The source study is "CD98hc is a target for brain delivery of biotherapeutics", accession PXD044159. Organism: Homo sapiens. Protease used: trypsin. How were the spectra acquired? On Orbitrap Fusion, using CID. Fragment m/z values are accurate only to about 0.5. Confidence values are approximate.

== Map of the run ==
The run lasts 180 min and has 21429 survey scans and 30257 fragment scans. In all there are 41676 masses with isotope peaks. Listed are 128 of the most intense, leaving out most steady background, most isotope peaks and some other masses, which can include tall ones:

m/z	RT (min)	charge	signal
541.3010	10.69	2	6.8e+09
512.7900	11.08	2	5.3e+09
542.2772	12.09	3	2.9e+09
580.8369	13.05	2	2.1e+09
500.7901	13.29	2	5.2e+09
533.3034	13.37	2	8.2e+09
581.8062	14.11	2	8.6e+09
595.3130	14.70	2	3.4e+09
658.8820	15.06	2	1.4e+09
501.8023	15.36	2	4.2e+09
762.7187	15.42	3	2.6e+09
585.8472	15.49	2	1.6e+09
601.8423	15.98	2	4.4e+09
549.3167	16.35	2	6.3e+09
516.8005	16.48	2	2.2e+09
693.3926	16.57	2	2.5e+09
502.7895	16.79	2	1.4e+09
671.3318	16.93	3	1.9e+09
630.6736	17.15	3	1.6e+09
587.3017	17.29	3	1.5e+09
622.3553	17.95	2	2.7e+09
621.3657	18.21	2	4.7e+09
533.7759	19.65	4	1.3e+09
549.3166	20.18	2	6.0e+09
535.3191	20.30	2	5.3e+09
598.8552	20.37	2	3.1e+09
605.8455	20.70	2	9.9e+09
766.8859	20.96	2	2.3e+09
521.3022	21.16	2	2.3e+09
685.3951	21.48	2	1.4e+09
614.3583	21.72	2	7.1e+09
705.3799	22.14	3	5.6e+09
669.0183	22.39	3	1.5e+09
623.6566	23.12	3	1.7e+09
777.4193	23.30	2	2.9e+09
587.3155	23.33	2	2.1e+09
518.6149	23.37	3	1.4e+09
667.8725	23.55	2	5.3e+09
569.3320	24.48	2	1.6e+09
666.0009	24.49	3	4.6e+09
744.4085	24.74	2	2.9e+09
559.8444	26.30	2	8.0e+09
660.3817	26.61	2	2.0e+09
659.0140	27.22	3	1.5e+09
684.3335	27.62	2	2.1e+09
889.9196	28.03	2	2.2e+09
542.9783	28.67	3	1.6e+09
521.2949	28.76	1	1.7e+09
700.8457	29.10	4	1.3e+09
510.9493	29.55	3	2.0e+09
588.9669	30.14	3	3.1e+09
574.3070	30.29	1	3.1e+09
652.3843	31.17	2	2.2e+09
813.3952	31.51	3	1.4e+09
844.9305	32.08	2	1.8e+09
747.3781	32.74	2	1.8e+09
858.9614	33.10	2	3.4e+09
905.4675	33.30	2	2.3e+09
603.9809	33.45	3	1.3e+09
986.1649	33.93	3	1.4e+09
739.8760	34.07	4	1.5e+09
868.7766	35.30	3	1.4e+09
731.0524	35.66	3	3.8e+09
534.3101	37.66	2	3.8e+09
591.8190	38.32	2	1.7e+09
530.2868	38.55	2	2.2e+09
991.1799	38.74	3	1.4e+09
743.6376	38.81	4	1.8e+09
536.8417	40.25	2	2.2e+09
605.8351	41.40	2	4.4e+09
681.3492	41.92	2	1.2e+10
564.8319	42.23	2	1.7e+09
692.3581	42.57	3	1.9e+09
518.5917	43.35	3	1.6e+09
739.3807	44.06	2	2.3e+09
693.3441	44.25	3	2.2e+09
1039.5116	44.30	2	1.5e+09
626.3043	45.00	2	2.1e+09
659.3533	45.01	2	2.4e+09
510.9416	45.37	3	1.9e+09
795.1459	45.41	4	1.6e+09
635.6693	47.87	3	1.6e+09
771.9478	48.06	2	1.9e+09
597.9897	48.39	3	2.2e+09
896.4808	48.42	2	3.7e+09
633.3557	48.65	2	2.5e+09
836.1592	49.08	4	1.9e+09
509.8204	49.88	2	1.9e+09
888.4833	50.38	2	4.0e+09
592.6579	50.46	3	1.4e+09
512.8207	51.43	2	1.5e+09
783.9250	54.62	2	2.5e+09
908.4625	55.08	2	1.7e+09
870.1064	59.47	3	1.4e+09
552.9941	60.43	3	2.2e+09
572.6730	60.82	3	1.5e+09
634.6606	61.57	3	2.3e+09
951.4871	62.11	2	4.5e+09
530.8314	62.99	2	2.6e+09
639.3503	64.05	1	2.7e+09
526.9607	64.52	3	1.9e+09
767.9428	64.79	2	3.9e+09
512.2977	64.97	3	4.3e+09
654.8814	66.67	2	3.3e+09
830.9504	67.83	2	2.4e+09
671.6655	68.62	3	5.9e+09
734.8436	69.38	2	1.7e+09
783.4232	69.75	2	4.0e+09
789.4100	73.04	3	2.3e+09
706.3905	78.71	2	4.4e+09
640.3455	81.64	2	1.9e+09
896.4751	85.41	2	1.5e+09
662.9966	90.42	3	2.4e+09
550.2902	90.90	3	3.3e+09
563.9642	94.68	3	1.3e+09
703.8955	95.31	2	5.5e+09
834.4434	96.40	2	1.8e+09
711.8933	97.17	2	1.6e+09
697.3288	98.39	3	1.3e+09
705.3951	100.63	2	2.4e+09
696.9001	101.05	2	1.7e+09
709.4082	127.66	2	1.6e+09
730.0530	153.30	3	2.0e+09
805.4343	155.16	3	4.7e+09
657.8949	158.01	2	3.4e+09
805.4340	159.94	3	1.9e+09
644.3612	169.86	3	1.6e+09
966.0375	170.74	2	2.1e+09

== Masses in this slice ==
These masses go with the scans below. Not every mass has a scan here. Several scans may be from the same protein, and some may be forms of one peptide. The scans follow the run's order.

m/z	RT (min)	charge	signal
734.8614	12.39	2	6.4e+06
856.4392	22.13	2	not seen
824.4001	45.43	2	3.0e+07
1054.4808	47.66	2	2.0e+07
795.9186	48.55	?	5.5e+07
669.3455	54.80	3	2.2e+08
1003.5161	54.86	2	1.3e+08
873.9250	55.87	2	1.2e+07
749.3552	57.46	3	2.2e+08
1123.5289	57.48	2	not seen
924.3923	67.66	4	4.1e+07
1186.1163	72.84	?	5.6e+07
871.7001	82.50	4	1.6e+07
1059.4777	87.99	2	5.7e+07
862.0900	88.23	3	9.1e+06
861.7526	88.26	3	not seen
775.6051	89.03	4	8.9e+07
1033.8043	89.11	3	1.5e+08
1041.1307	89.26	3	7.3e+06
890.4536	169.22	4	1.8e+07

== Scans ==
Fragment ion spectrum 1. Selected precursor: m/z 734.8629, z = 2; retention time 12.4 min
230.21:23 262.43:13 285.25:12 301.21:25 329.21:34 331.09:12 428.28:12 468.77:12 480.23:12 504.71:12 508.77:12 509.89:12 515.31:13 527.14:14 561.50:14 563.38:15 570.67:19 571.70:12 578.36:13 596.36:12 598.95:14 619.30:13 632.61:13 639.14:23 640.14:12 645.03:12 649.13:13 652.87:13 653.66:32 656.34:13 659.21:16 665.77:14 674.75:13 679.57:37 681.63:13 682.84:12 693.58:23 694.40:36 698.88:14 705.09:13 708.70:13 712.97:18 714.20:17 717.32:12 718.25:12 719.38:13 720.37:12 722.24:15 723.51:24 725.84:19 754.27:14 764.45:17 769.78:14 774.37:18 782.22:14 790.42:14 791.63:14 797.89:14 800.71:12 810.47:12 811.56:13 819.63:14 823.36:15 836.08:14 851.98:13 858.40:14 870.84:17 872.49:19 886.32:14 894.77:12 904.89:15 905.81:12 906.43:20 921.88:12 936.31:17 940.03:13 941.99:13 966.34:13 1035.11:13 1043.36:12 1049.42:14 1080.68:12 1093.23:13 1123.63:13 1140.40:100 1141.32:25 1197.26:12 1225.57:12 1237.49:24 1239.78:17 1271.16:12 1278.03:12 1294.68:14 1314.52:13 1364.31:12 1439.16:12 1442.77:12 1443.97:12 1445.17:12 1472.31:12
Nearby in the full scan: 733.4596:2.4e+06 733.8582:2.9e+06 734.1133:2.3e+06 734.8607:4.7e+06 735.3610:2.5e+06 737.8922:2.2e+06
Hits:
* [+229.1629]-VPHSC[+57.0215]GSPGEGR	near certain, 99%
From: Tensin-2 (TNS2, Q63HR2)
Annotated peaks: 301.21 [a1]; 329.21 [b1]; 515.31 [y5]; 563.38 [b3]; 570.67 [y11 2+]; 659.21 [y7]; 725.84 [precursor-H2O 2+]; 810.47 [b5]; 906.43 [y9]; 1043.36 [y10]; 1140.40 [y11]; 1141.32 [y11 isotope]; 1237.49 [b10]

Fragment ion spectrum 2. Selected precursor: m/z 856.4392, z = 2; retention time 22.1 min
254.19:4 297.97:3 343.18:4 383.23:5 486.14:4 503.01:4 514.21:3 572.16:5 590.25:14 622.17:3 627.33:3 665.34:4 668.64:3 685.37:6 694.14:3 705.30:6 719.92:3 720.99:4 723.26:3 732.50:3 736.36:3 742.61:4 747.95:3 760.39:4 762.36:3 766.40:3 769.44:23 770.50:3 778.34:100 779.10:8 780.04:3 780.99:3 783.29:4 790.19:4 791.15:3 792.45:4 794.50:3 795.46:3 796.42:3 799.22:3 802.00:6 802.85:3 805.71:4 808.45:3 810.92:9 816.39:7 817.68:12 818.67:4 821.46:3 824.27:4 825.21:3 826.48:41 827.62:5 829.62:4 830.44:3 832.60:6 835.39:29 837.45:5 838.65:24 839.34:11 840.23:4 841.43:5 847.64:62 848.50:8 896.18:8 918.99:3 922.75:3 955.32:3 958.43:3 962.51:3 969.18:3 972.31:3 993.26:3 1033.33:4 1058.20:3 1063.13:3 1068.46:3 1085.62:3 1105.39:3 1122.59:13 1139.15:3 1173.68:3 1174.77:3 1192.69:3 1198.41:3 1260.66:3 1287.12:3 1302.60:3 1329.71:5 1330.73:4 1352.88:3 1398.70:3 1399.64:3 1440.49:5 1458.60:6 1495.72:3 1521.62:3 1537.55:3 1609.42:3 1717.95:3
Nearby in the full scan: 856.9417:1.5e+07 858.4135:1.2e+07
Hits:
* RPEMLLRPESC[+57.0215]PAR	near certain, 99%
From: Agrin (AGRN, O00468)
Annotated peaks: 254.19 [b2]; 343.18 [y3]; 383.23 [b3]; 514.21 [b4]; 590.25 [y5]; 627.33 [b5]; 665.34 [y11 2+]; 769.44 [b13 2+ or y13-H2O 2+]; 778.34 [y13 2+]; 816.39 [y7]; 847.64 [precursor-H2O 2+]; 1085.62 [y9]; 1122.59 [b9]; 1192.69 [b10-NH3]; 1329.71 [y11]; 1330.73 [y11 isotope]

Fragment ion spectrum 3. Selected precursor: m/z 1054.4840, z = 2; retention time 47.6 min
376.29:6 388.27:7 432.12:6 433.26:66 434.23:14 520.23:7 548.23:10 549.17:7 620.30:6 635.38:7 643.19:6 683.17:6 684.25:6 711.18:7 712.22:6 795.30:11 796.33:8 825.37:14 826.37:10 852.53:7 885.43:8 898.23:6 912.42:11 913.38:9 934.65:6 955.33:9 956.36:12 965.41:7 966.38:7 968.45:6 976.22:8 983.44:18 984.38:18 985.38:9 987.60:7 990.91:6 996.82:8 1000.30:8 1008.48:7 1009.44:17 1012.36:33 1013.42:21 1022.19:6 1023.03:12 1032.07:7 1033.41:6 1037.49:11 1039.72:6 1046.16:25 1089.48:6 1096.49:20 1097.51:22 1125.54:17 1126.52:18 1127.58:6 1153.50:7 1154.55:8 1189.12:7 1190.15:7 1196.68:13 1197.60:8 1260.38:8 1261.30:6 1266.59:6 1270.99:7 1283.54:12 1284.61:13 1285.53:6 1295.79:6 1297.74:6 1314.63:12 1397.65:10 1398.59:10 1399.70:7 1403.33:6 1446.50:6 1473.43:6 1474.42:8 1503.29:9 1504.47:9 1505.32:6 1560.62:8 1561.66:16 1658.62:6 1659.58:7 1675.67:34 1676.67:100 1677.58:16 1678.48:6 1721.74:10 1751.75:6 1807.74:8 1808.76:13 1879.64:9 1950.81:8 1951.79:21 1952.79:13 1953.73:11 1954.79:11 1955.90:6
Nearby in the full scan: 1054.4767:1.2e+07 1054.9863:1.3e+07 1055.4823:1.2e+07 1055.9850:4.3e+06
Hits:
* [+229.1629]-ASC[+57.0215]YNSALGC[+57.0215]C[+57.0215]SDGK[+229.1629]	near certain, 99%
From: Agrin (AGRN, O00468)
Annotated peaks: 376.29 [y1]; 388.27 [b2]; 433.26 [y2]; 434.23 [y2 isotope]; 520.23 [a3]; 548.23 [b3 or y3]; 635.38 [y4]; 711.18 [b4]; 795.30 [y5]; 825.37 [b5]; 912.42 [b6]; 955.33 [y6]; 965.41 [b7-H2O]; 966.38 [b7-NH3]; 983.44 [b7]; 1012.36 [y7]; 1013.42 [y7 isotope]; 1096.49 [b8]; 1125.54 [y8]; 1153.50 [b9]; 1196.68 [y9]; 1197.60 [y9 isotope]; 1266.59 [y10-NH3]; 1283.54 [y10]; 1397.65 [y11]; 1398.59 [y11 isotope]; 1658.62 [b13-NH3]; 1659.58 [b13-NH3 isotope]; 1675.67 [b13]; 1807.74 [y14]

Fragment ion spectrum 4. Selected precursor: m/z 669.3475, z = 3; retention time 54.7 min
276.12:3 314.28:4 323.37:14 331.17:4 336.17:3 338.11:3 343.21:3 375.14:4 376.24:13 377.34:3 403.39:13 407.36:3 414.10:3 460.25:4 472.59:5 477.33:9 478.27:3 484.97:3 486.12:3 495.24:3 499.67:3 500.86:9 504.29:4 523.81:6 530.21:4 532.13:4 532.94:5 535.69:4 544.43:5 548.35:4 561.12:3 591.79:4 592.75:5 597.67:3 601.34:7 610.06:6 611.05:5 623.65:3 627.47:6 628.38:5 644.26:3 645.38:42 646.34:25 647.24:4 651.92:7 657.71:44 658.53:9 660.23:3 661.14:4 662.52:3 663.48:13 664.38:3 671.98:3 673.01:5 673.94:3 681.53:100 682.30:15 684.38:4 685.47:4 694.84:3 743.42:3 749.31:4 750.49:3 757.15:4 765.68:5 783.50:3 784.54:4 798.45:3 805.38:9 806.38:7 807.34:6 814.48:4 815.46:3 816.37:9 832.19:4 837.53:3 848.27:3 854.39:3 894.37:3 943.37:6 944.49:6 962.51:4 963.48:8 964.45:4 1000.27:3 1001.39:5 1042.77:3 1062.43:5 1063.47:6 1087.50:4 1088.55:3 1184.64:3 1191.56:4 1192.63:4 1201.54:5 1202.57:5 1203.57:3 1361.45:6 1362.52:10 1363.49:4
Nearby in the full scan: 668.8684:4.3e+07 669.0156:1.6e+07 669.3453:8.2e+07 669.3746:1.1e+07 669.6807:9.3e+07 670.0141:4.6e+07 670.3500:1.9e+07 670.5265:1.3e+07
Hits:
* [+229.1629]-TPSLDAEGSNC[+57.0215]PATK[+229.1629]	near certain, 99%
From: Agrin (AGRN, O00468)
Annotated peaks: 323.37 [y4 2+]; 331.17 [b1]; 376.24 [y1]; 377.34 [y1 isotope]; 403.39 [y5 2+]; 477.33 [y2]; 478.27 [y2 isotope]; 500.86 [b8 2+]; 548.35 [y3]; 645.38 [y4]; 663.48 [precursor-H2O 3+]; 681.53 [b11 2+]; 743.42 [b5]; 805.38 [y5]; 814.48 [b6]; 816.37 [b14 2+]; 943.37 [b7]; 1063.47 [y8]; 1087.50 [b9]; 1088.55 [b9 isotope]; 1201.54 [b10]

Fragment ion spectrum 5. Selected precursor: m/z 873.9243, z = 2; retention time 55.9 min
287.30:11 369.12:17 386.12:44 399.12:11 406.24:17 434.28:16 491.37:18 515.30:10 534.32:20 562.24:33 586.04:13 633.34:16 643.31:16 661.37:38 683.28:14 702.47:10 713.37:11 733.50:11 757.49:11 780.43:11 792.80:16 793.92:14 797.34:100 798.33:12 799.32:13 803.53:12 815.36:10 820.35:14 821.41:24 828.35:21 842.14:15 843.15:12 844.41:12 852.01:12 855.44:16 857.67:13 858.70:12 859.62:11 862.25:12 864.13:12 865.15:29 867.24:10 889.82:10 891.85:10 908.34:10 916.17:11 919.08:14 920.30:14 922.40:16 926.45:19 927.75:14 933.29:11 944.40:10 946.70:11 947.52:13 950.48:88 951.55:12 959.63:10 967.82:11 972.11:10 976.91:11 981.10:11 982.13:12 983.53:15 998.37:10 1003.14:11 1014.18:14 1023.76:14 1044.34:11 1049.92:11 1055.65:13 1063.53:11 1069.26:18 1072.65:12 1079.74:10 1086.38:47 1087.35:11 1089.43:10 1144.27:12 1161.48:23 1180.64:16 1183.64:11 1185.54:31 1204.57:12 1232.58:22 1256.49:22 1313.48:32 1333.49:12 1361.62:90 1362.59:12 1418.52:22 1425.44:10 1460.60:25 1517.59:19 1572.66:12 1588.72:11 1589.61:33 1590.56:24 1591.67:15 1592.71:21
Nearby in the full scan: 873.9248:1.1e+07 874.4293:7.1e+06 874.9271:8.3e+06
Hits:
* [+229.1629]-GFGAVC[+57.0215]EPNAEGPGR	near certain, 99%
From: Agrin (AGRN, O00468)
Annotated peaks: 369.12 [y4-NH3]; 386.12 [y4]; 399.12 [y8 2+]; 406.24 [a2]; 434.28 [b2]; 491.37 [b3]; 515.30 [y5]; 534.32 [a4]; 562.24 [b4]; 633.34 [a5]; 643.31 [b5-H2O]; 661.37 [b5]; 683.28 [y7-NH3]; 797.34 [y8]; 798.33 [y8 isotope]; 821.41 [b6]; 865.15 [precursor-H2O 2+]; 908.34 [y9-H2O]; 926.45 [y9]; 950.48 [b7]; 951.55 [b7 isotope]; 1086.38 [y10]; 1087.35 [y10 isotope]; 1161.48 [b9]; 1185.54 [y11]; 1232.58 [b10]; 1256.49 [y12]; 1313.48 [y13]; 1361.62 [b11]; 1362.59 [b11 isotope]; 1418.52 [b12]; 1460.60 [y14]; 1572.66 [b14]

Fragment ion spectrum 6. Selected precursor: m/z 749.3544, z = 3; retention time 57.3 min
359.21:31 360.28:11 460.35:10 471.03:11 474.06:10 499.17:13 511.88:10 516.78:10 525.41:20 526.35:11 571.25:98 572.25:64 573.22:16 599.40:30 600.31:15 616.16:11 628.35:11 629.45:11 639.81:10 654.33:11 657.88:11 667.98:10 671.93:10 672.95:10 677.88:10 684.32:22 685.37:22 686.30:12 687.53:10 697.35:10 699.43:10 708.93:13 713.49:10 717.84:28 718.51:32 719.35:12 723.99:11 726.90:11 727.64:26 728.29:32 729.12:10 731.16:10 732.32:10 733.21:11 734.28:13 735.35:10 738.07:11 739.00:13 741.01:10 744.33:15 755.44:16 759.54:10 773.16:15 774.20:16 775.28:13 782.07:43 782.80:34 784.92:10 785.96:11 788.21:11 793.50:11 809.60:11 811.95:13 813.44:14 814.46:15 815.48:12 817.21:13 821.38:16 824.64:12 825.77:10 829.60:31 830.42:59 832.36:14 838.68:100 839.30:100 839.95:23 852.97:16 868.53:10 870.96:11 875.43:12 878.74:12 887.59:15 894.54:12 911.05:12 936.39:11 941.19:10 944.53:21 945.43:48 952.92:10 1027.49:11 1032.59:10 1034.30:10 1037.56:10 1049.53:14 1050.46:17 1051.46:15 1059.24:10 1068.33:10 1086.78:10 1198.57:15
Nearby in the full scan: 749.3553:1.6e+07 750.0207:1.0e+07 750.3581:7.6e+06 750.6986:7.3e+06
Hits:
* K[+229.1629]FDGPC[+57.0215]DPC[+57.0215]QGALPDPSR	very likely, 95%
From: Agrin (AGRN, O00468)
Annotated peaks: 359.21 [y3]; 471.03 [y9 2+]; 474.06 [y4]; 525.41 [b7 2+]; 571.25 [y5]; 599.40 [y11 2+]; 684.32 [y6]; 717.84 [b10 2+]; 755.44 [y7]; 782.07 [b12 2+]; 829.60 [b13-H2O 2+]; 838.68 [b13 2+]; 944.53 [b15 2+]; 1049.53 [b7]

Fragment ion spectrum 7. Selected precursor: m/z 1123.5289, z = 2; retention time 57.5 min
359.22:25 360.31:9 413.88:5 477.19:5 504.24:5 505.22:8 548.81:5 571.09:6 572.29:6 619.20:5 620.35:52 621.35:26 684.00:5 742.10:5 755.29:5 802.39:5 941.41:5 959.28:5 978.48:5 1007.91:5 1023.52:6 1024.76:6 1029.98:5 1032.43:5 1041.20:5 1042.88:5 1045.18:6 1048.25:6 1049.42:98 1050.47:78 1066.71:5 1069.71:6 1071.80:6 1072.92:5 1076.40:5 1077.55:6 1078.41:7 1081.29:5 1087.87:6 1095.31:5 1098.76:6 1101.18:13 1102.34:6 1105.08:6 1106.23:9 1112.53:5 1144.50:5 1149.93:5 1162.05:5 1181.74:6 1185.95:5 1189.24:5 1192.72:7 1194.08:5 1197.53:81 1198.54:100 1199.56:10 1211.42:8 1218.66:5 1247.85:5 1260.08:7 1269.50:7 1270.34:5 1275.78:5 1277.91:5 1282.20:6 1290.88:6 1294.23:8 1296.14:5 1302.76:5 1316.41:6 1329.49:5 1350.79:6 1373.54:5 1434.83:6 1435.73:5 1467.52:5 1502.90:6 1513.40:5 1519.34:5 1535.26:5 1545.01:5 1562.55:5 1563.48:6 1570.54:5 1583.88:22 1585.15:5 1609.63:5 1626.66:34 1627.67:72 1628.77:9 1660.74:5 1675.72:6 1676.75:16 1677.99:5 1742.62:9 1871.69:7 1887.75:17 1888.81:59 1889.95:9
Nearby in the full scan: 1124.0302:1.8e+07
Same neutral mass as scan 6, at another charge and at about the same time. The peaks in common include that scan's b7, y3 and y7.
Hits:
* K[+229.1629]FDGPC[+57.0215]DPC[+57.0215]QGALPDPSR	likely, 80%
* [+229.1629]-KFDGPC[+57.0215]DPC[+57.0215]QGALPDPSR	long shot, 15%
The site of the modification is ambiguous.
From: Agrin (AGRN, O00468)
Annotated peaks under the best match: 359.22 [y3]; 360.31 [y3 isotope]; 505.22 [b2]; 620.35 [b3]; 621.35 [b3 isotope]; 755.29 [y7]; 1032.43 [b7-NH3]; 1049.42 [b7]; 1050.47 [b7 isotope]; 1197.53 [y11]; 1609.63 [y15-NH3]; 1626.66 [y15]; 1675.72 [b13]; 1871.69 [y17-NH3]; 1887.75 [b15]; 1888.81 [y17]; 1889.95 [y17 isotope]

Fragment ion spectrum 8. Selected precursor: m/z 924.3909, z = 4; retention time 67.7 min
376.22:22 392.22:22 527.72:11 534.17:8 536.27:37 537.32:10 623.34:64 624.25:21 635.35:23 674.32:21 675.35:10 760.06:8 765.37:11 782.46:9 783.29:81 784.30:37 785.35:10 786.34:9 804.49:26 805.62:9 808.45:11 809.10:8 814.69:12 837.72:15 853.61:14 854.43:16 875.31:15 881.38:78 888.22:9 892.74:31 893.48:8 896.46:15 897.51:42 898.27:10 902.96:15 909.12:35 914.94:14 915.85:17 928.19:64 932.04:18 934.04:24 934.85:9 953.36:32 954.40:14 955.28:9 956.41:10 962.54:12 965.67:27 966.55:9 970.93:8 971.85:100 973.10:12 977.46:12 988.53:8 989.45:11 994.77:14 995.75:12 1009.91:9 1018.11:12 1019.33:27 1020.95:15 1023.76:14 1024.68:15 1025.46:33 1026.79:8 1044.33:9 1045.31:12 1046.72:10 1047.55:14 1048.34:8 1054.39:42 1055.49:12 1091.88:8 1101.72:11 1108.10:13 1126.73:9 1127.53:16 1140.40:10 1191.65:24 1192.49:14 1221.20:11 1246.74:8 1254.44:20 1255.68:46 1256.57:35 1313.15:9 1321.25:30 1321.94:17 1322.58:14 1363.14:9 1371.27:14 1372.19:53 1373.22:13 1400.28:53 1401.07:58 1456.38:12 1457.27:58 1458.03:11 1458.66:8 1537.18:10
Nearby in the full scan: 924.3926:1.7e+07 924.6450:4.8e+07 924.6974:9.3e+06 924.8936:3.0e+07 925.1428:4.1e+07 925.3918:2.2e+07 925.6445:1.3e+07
Hits:
* [+229.1629]-SGC[+57.0215]TPC[+57.0215]SC[+57.0215]DPQGAVRDDC[+57.0215]EQMTGLC[+57.0215]SC[+57.0215]K[+229.1629]	near certain, 99%
From: Agrin (AGRN, O00468)
Annotated peaks: 376.22 [y1]; 534.17 [b3]; 536.27 [y2]; 537.32 [y2 isotope]; 623.34 [y3]; 624.25 [y3 isotope]; 635.35 [b4]; 783.29 [y4]; 784.30 [y4 isotope]; 896.46 [y5]; 932.04 [b15 2+]; 953.36 [y6]; 954.40 [y6 isotope]; 988.53 [y23 3+]; 989.45 [b16 2+]; 994.77 [y14 2+]; 1044.33 [y15 2+]; 1054.39 [y7]; 1055.49 [y7 isotope]; 1191.65 [b19 2+]; 1221.20 [y19 2+]; 1246.74 [b20-H2O 2+]; 1254.44 [b9]; 1255.68 [b20 2+]; 1321.25 [b21 2+]; 1400.28 [b23 2+]

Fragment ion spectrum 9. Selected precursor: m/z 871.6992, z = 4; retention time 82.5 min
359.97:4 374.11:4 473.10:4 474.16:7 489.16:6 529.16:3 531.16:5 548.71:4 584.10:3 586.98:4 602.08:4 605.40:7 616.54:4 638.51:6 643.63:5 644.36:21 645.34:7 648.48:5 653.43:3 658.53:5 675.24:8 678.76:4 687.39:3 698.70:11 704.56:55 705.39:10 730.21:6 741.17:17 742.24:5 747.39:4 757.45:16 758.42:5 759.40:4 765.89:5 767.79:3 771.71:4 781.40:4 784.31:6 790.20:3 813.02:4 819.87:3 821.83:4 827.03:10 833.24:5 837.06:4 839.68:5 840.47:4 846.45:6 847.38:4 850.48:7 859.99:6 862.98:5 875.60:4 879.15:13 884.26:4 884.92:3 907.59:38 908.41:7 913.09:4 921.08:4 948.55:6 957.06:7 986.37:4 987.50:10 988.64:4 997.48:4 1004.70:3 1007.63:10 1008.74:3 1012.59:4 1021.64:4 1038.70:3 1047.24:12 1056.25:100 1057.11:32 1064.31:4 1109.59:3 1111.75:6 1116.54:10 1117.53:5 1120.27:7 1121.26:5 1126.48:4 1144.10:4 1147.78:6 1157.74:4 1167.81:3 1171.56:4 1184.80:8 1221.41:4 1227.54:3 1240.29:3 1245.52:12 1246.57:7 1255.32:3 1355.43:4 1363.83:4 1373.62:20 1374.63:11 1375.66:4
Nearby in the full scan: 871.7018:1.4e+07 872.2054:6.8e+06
Hits:
* [+229.1629]-ETAILDDEEQPTVGGGPHLGVYPGHRPGLSR	near certain, 99%
From: Tensin-2 (TNS2, Q63HR2)
Annotated peaks: 644.36 [b4]; 645.34 [b4 isotope]; 698.70 [y21-H2O 3+ or y21-NH3 3+]; 704.56 [y21 3+]; 741.17 [y22-H2O 3+]; 757.45 [b5]; 758.42 [b5 isotope]; 850.48 [y16 2+]; 879.15 [y17 2+]; 907.59 [y18 2+]; 957.06 [y19 2+]; 987.50 [b7]; 988.64 [b7 isotope]; 1007.63 [y20 2+]; 1047.24 [y21-H2O 2+]; 1056.25 [y21 2+]; 1116.54 [b8]; 1117.53 [b8 isotope]; 1184.80 [y23 2+]; 1227.54 [b9-H2O]; 1245.52 [b9]; 1246.57 [b9 isotope]; 1373.62 [b10]; 1374.63 [b10 isotope]

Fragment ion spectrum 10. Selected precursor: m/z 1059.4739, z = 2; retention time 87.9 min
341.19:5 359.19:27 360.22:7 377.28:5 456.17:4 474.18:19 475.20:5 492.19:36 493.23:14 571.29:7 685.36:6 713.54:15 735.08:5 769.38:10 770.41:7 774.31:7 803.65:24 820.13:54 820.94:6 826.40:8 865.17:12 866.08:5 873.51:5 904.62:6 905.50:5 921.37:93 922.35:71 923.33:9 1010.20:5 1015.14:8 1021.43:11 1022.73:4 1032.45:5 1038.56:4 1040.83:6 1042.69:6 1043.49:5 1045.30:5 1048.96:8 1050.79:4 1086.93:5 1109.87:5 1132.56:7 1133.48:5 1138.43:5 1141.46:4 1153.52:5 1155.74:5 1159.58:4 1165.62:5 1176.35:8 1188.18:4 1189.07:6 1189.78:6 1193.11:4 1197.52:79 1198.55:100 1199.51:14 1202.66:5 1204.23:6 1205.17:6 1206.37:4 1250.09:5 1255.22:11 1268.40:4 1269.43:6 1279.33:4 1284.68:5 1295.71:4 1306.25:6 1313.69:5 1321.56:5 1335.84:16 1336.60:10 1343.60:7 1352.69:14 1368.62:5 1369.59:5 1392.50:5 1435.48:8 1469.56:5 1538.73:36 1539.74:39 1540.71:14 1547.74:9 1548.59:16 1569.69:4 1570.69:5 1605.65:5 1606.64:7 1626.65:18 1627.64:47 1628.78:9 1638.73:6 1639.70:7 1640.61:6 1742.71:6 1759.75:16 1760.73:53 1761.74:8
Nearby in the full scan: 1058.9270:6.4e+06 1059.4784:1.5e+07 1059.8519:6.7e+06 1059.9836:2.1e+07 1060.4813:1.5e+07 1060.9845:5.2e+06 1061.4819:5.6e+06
Compared with scan 6, the neutral mass is about 128.11 Da lighter. Shared peaks include scan 6's y3 and y5. Moved by the same mass: that scan's b7 to 921.37 (b6 here).
Hits:
* [+229.1629]-FDGPC[+57.0215]DPC[+57.0215]QGALPDPSR	very likely, 90%
From: Agrin (AGRN, O00468)
Annotated peaks: 341.19 [y3-H2O]; 359.19 [y3]; 360.22 [y3 isotope]; 377.28 [b1]; 456.17 [y4-H2O]; 474.18 [y4 or b2-H2O]; 492.19 [b2]; 493.23 [b2 isotope]; 571.29 [y5]; 921.37 [b6]; 1197.52 [y11]; 1547.74 [b12]; 1569.69 [y14]; 1570.69 [y14 isotope]; 1626.65 [y15]; 1627.64 [b13-NH3]; 1628.78 [b13-NH3 isotope]; 1742.71 [b14-NH3]; 1759.75 [b14]

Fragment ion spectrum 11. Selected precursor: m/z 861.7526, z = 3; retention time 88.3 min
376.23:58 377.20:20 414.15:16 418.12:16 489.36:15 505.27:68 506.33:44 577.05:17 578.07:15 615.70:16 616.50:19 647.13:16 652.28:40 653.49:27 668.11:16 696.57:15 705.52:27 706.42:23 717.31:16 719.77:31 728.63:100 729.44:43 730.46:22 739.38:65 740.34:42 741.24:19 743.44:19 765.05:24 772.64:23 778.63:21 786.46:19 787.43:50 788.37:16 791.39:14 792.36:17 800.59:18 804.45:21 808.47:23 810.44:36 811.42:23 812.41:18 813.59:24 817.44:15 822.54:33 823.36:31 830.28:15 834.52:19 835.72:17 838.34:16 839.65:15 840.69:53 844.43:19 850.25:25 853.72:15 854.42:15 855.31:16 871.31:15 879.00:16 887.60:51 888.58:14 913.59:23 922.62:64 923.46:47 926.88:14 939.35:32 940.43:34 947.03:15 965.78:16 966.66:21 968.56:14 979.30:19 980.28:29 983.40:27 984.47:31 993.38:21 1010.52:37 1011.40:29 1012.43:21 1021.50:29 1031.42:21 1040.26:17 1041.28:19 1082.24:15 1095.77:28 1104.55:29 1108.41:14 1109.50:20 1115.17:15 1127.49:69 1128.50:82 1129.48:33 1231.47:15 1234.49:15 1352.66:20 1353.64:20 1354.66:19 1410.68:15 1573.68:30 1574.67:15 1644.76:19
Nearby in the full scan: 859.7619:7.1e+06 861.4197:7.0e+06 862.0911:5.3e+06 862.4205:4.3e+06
Hits:
* [+229.1629]-LAYGGYEGSPQ[+0.9840]GYAEASM[+15.9949]EK[+229.1629]	very likely, 85%
From: Tensin-2 (TNS2, Q63HR2)
Annotated peaks: 376.23 [y1]; 377.20 [y1 isotope]; 414.15 [b2]; 505.27 [y2]; 652.28 [y3]; 728.63 [y11 2+]; 739.38 [y4]; 772.64 [y12 2+]; 787.43 [b13 2+]; 810.44 [y5]; 811.42 [y5 isotope]; 854.42 [b6]; 887.60 [b15 2+]; 939.35 [y6]; 947.03 [y15 2+]; 966.66 [b17 2+ or y16-H2O 2+]; 983.40 [b7]; 993.38 [y7-NH3]; 1010.52 [y7]; 1011.40 [y7 isotope]; 1104.55 [b19 2+]; 1109.50 [b9-H2O]; 1127.49 [b9]; 1410.68 [b12]; 1573.68 [b13]; 1574.67 [b13 isotope]; 1644.76 [b14]

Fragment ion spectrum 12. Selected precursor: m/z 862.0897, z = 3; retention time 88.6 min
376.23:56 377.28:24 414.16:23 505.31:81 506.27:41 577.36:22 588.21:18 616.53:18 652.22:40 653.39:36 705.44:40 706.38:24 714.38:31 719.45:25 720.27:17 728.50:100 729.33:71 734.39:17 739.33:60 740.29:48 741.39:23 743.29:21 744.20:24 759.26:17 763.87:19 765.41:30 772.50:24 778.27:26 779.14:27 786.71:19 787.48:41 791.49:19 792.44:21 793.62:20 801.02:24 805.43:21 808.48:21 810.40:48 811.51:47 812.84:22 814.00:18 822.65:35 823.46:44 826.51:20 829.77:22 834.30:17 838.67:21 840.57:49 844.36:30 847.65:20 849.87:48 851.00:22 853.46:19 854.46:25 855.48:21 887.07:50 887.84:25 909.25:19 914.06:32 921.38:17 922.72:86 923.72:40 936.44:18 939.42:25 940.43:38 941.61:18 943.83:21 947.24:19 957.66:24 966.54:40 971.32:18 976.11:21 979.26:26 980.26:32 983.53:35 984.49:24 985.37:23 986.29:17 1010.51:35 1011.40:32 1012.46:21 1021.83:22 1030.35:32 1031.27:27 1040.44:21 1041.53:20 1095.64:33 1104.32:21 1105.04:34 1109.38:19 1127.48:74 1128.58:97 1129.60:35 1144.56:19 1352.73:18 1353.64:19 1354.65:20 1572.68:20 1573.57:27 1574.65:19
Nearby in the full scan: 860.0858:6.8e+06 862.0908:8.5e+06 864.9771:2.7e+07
Hits:
* [+229.1629]-LAYGGYEGSPQGYAEASM[+15.9949]EK[+229.1629] as its M+2 isotope	near certain, 98%
From: Tensin-2 (TNS2, Q63HR2)
Annotated peaks: 376.23 [y1]; 414.16 [b2]; 505.31 [y2]; 577.36 [b3]; 652.22 [y3]; 705.44 [b12 2+]; 728.50 [y11 2+]; 739.33 [y4]; 791.49 [y13-H2O 2+]; 810.40 [y5]; 822.65 [b14 2+]; 854.46 [b6]; 887.07 [b15 2+]; 921.38 [y6-H2O]; 922.72 [b16 2+]; 939.42 [y6]; 983.53 [b7]; 984.49 [b7 isotope]; 1010.51 [y7]; 1040.44 [b8]; 1127.48 [b9]; 1352.73 [b11]; 1353.64 [b11 isotope]; 1572.68 [b13]

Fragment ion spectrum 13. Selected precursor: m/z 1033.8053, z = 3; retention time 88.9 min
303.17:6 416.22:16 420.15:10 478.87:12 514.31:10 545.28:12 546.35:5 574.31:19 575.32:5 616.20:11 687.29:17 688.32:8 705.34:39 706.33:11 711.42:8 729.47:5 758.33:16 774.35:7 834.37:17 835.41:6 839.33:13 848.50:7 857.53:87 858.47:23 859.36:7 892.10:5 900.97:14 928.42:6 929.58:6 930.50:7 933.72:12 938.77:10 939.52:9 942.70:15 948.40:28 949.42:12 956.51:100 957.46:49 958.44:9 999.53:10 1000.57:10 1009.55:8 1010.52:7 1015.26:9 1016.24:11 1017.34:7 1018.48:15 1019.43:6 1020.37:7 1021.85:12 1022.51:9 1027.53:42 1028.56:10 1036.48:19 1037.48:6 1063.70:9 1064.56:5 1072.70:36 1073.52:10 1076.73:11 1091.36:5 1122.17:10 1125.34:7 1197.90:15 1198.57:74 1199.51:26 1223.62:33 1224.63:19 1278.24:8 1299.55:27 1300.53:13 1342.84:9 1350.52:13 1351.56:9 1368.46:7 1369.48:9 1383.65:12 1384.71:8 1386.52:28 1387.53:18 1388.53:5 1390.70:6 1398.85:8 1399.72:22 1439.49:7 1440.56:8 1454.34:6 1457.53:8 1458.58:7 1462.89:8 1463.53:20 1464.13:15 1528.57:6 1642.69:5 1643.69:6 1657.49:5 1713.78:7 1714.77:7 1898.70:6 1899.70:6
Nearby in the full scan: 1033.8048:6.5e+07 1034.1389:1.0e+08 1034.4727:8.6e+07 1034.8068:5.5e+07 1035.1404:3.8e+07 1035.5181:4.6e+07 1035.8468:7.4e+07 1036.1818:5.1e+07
Hits:
* [+229.1629]-SPC[+57.0215]PSVVAPVC[+57.0215]GSDASTYSNEC[+57.0215]ELQR	near certain, 99%
From: Agrin (AGRN, O00468)
Annotated peaks: 303.17 [y2]; 416.22 [y3]; 478.87 [b7 2+]; 514.31 [b8 2+]; 545.28 [y4]; 574.31 [b3]; 575.32 [b3 isotope]; 687.29 [y5-H2O]; 705.34 [y5]; 706.33 [y5 isotope]; 729.47 [y12 2+]; 758.33 [b5]; 834.37 [y6]; 835.41 [y6 isotope]; 839.33 [b6-H2O]; 848.50 [b15-H2O 2+]; 857.53 [b15 2+]; 892.10 [b16-H2O 2+]; 900.97 [b16 2+]; 938.77 [y16 2+]; 948.40 [y7]; 949.42 [y7 isotope]; 956.51 [b7]; 957.46 [b7 isotope]; 999.53 [a8]; 1009.55 [b8-H2O]; 1018.48 [y8-NH3]; 1019.43 [y8-NH3 isotope]; 1027.53 [b8]; 1028.56 [b8 isotope]; 1072.70 [y19 2+]; 1076.73 [b19 2+]; 1122.17 [y20 2+]; 1197.90 [b21 2+]; 1198.57 [y9]; 1199.51 [y9 isotope]; 1223.62 [b10]; 1224.63 [b10 isotope]; 1278.24 [b22 2+]; 1299.55 [y10]; 1300.53 [y10 isotope]; 1342.84 [b23 2+]; 1369.48 [y11-NH3]; 1383.65 [b11]; 1384.71 [b11 isotope]; 1386.52 [y11]; 1387.53 [y11 isotope]; 1454.34 [b25-H2O 2+]; 1457.53 [y12]; 1458.58 [y12 isotope]; 1463.53 [b25 2+]; 1713.78 [b15]; 1714.77 [b15 isotope]

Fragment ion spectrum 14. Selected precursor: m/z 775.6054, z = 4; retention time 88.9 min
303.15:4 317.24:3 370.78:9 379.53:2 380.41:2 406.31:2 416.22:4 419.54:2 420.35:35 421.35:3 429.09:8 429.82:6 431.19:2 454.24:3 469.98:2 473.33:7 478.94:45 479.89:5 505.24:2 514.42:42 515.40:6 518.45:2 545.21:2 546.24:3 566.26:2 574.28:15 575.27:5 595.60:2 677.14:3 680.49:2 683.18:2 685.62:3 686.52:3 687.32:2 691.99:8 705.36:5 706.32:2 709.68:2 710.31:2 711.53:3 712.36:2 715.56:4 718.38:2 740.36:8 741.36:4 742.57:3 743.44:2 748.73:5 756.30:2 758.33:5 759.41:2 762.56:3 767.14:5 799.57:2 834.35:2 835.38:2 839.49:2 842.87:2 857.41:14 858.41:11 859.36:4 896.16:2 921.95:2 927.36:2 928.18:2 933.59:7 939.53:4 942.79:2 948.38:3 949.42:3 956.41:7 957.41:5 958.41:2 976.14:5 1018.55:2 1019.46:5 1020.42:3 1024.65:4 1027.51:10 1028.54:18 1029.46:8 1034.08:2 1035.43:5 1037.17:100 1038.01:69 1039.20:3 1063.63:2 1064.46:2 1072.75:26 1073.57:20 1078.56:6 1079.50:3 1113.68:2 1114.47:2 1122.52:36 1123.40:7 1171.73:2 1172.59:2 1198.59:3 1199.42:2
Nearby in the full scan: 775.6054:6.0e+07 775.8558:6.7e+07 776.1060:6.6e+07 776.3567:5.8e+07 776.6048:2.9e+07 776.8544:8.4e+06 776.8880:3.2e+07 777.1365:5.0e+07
Same neutral mass as scan 13, at another charge and at about the same time. The peaks in common include that scan's y2, y3, y4, y5, y6, y7, y9 and y19 2+.
Hits:
* [+229.1629]-SPC[+57.0215]PSVVAPVC[+57.0215]GSDASTYSNEC[+57.0215]ELQR	near certain, 99%
From: Agrin (AGRN, O00468)
Annotated peaks: 303.15 [y2]; 317.24 [b1]; 416.22 [y3]; 478.94 [b7 2+]; 514.42 [b8 2+]; 545.21 [y4]; 546.24 [a3]; 574.28 [b3]; 575.27 [b3 isotope]; 705.36 [y5]; 706.32 [y5 isotope]; 758.33 [b5]; 759.41 [b5 isotope]; 834.35 [y6]; 857.41 [b6 or b15 2+]; 948.38 [y7]; 956.41 [b7]; 957.41 [b7 isotope]; 1027.51 [b8]; 1035.43 [y8]; 1037.17 [y18 2+]; 1072.75 [y19 2+]; 1198.59 [y9]; 1199.42 [y9 isotope]

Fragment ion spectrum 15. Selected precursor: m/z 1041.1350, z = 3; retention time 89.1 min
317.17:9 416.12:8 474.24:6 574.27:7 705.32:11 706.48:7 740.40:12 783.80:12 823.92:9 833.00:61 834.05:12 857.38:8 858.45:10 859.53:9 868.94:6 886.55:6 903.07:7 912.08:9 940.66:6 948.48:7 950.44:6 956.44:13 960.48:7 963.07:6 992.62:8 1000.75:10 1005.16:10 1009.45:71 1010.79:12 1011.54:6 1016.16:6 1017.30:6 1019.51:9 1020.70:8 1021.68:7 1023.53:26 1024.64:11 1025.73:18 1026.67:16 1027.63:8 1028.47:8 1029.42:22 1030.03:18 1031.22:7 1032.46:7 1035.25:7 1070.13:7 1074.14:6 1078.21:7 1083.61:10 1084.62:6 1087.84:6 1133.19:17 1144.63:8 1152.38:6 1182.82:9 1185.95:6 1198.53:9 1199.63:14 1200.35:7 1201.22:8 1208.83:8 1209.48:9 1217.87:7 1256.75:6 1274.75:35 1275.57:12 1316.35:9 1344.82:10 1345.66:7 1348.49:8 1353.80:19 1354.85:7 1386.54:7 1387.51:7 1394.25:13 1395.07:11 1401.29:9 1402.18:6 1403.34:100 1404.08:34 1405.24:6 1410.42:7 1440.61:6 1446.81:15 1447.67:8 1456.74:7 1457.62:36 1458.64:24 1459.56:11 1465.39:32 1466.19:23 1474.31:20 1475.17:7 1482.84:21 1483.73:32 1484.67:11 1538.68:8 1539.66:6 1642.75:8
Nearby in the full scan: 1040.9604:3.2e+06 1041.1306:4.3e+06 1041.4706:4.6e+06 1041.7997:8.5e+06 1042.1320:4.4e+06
Hits: no peptide assigned

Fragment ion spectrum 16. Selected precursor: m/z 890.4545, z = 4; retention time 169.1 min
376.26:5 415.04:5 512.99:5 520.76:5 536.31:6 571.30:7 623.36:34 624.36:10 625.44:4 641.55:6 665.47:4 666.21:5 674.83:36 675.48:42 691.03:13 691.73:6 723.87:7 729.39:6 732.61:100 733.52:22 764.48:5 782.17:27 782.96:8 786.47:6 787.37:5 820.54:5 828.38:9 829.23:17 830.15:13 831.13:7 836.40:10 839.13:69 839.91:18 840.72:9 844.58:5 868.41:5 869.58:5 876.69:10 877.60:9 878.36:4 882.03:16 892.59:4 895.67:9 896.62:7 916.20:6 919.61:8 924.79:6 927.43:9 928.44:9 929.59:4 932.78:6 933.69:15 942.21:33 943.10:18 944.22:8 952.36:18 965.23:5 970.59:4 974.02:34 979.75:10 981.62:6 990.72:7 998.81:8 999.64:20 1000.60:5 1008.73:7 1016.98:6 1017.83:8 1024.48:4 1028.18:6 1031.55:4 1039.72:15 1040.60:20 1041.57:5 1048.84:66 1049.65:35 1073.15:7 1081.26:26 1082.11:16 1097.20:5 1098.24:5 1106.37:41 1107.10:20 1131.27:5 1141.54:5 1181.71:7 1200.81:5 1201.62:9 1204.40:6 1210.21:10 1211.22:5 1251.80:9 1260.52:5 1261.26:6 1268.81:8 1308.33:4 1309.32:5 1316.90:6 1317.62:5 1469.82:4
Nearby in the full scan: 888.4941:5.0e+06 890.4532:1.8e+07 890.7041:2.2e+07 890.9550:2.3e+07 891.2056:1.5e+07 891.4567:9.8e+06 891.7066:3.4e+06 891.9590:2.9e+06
Hits:
* REEEANVVLTGTVEEILNVDPVQHTYSC[+57.0215]K[+229.1629]	near certain, 99%
From: Agrin (AGRN, O00468)
Annotated peaks: 376.26 [y1]; 536.31 [y2]; 623.36 [y3]; 624.36 [y3 isotope]; 674.83 [y9 2+]; 729.39 [b6]; 732.61 [y10 2+]; 764.48 [b14 2+]; 786.47 [y4]; 828.38 [b7]; 829.23 [b15 2+]; 839.13 [y12 2+]; 876.69 [b16-H2O 2+]; 895.67 [y13 2+]; 927.43 [b8]; 942.21 [b17 2+]; 952.36 [y14 2+]; 979.75 [b26 3+]; 1024.48 [y6]; 1039.72 [b19-H2O 2+]; 1040.60 [b9]; 1041.57 [b9 isotope]; 1048.84 [b19 2+]; 1081.26 [y16 2+]; 1106.37 [b20 2+]; 1141.54 [b10]; 1251.80 [y8 or y20-NH3 2+]; 1316.90 [y21 2+]

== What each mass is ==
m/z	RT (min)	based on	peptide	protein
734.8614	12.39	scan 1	[+229.1629]-VPHSC[+57.0215]GSPGEGR	TNS2
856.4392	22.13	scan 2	RPEMLLRPESC[+57.0215]PAR	AGRN
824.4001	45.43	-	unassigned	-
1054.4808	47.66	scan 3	[+229.1629]-ASC[+57.0215]YNSALGC[+57.0215]C[+57.0215]SDGK[+229.1629]	AGRN
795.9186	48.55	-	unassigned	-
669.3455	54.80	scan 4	[+229.1629]-TPSLDAEGSNC[+57.0215]PATK[+229.1629]	AGRN
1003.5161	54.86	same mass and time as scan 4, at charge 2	[+229.1629]-TPSLDAEGSNC[+57.0215]PATK[+229.1629]	AGRN
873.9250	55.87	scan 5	[+229.1629]-GFGAVC[+57.0215]EPNAEGPGR	AGRN
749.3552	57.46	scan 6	K[+229.1629]FDGPC[+57.0215]DPC[+57.0215]QGALPDPSR	AGRN
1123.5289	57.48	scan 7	K[+229.1629]FDGPC[+57.0215]DPC[+57.0215]QGALPDPSR (site uncertain)	AGRN
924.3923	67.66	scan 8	[+229.1629]-SGC[+57.0215]TPC[+57.0215]SC[+57.0215]DPQGAVRDDC[+57.0215]EQMTGLC[+57.0215]SC[+57.0215]K[+229.1629]	AGRN
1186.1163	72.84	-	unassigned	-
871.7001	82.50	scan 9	[+229.1629]-ETAILDDEEQPTVGGGPHLGVYPGHRPGLSR	TNS2
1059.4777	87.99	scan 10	[+229.1629]-FDGPC[+57.0215]DPC[+57.0215]QGALPDPSR	AGRN
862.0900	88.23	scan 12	[+229.1629]-LAYGGYEGSPQGYAEASM[+15.9949]EK[+229.1629] as its M+2 isotope	TNS2
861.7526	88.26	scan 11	[+229.1629]-LAYGGYEGSPQ[+0.9840]GYAEASM[+15.9949]EK[+229.1629]	TNS2
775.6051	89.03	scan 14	[+229.1629]-SPC[+57.0215]PSVVAPVC[+57.0215]GSDASTYSNEC[+57.0215]ELQR	AGRN
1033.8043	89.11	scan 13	[+229.1629]-SPC[+57.0215]PSVVAPVC[+57.0215]GSDASTYSNEC[+57.0215]ELQR	AGRN
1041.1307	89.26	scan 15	unassigned	-
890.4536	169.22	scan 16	REEEANVVLTGTVEEILNVDPVQHTYSC[+57.0215]K[+229.1629]	AGRN

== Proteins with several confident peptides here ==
- Scans 1, 9, 11 and 12: 3 peptides of Tensin-2 (TNS2, Q63HR2). These scans cover residues 560-590, 621-640 and 805-816 of its 1409 residues.
- Scans 2, 3, 4, 5, 6, 7, 8, 10, 13, 14 and 16: 9 peptides of Agrin (AGRN, O00468). These scans cover residues 39-67, 178-192, 200-225, 312-329, 339-352, 842-869 and 1103-1132 of its 2068 residues.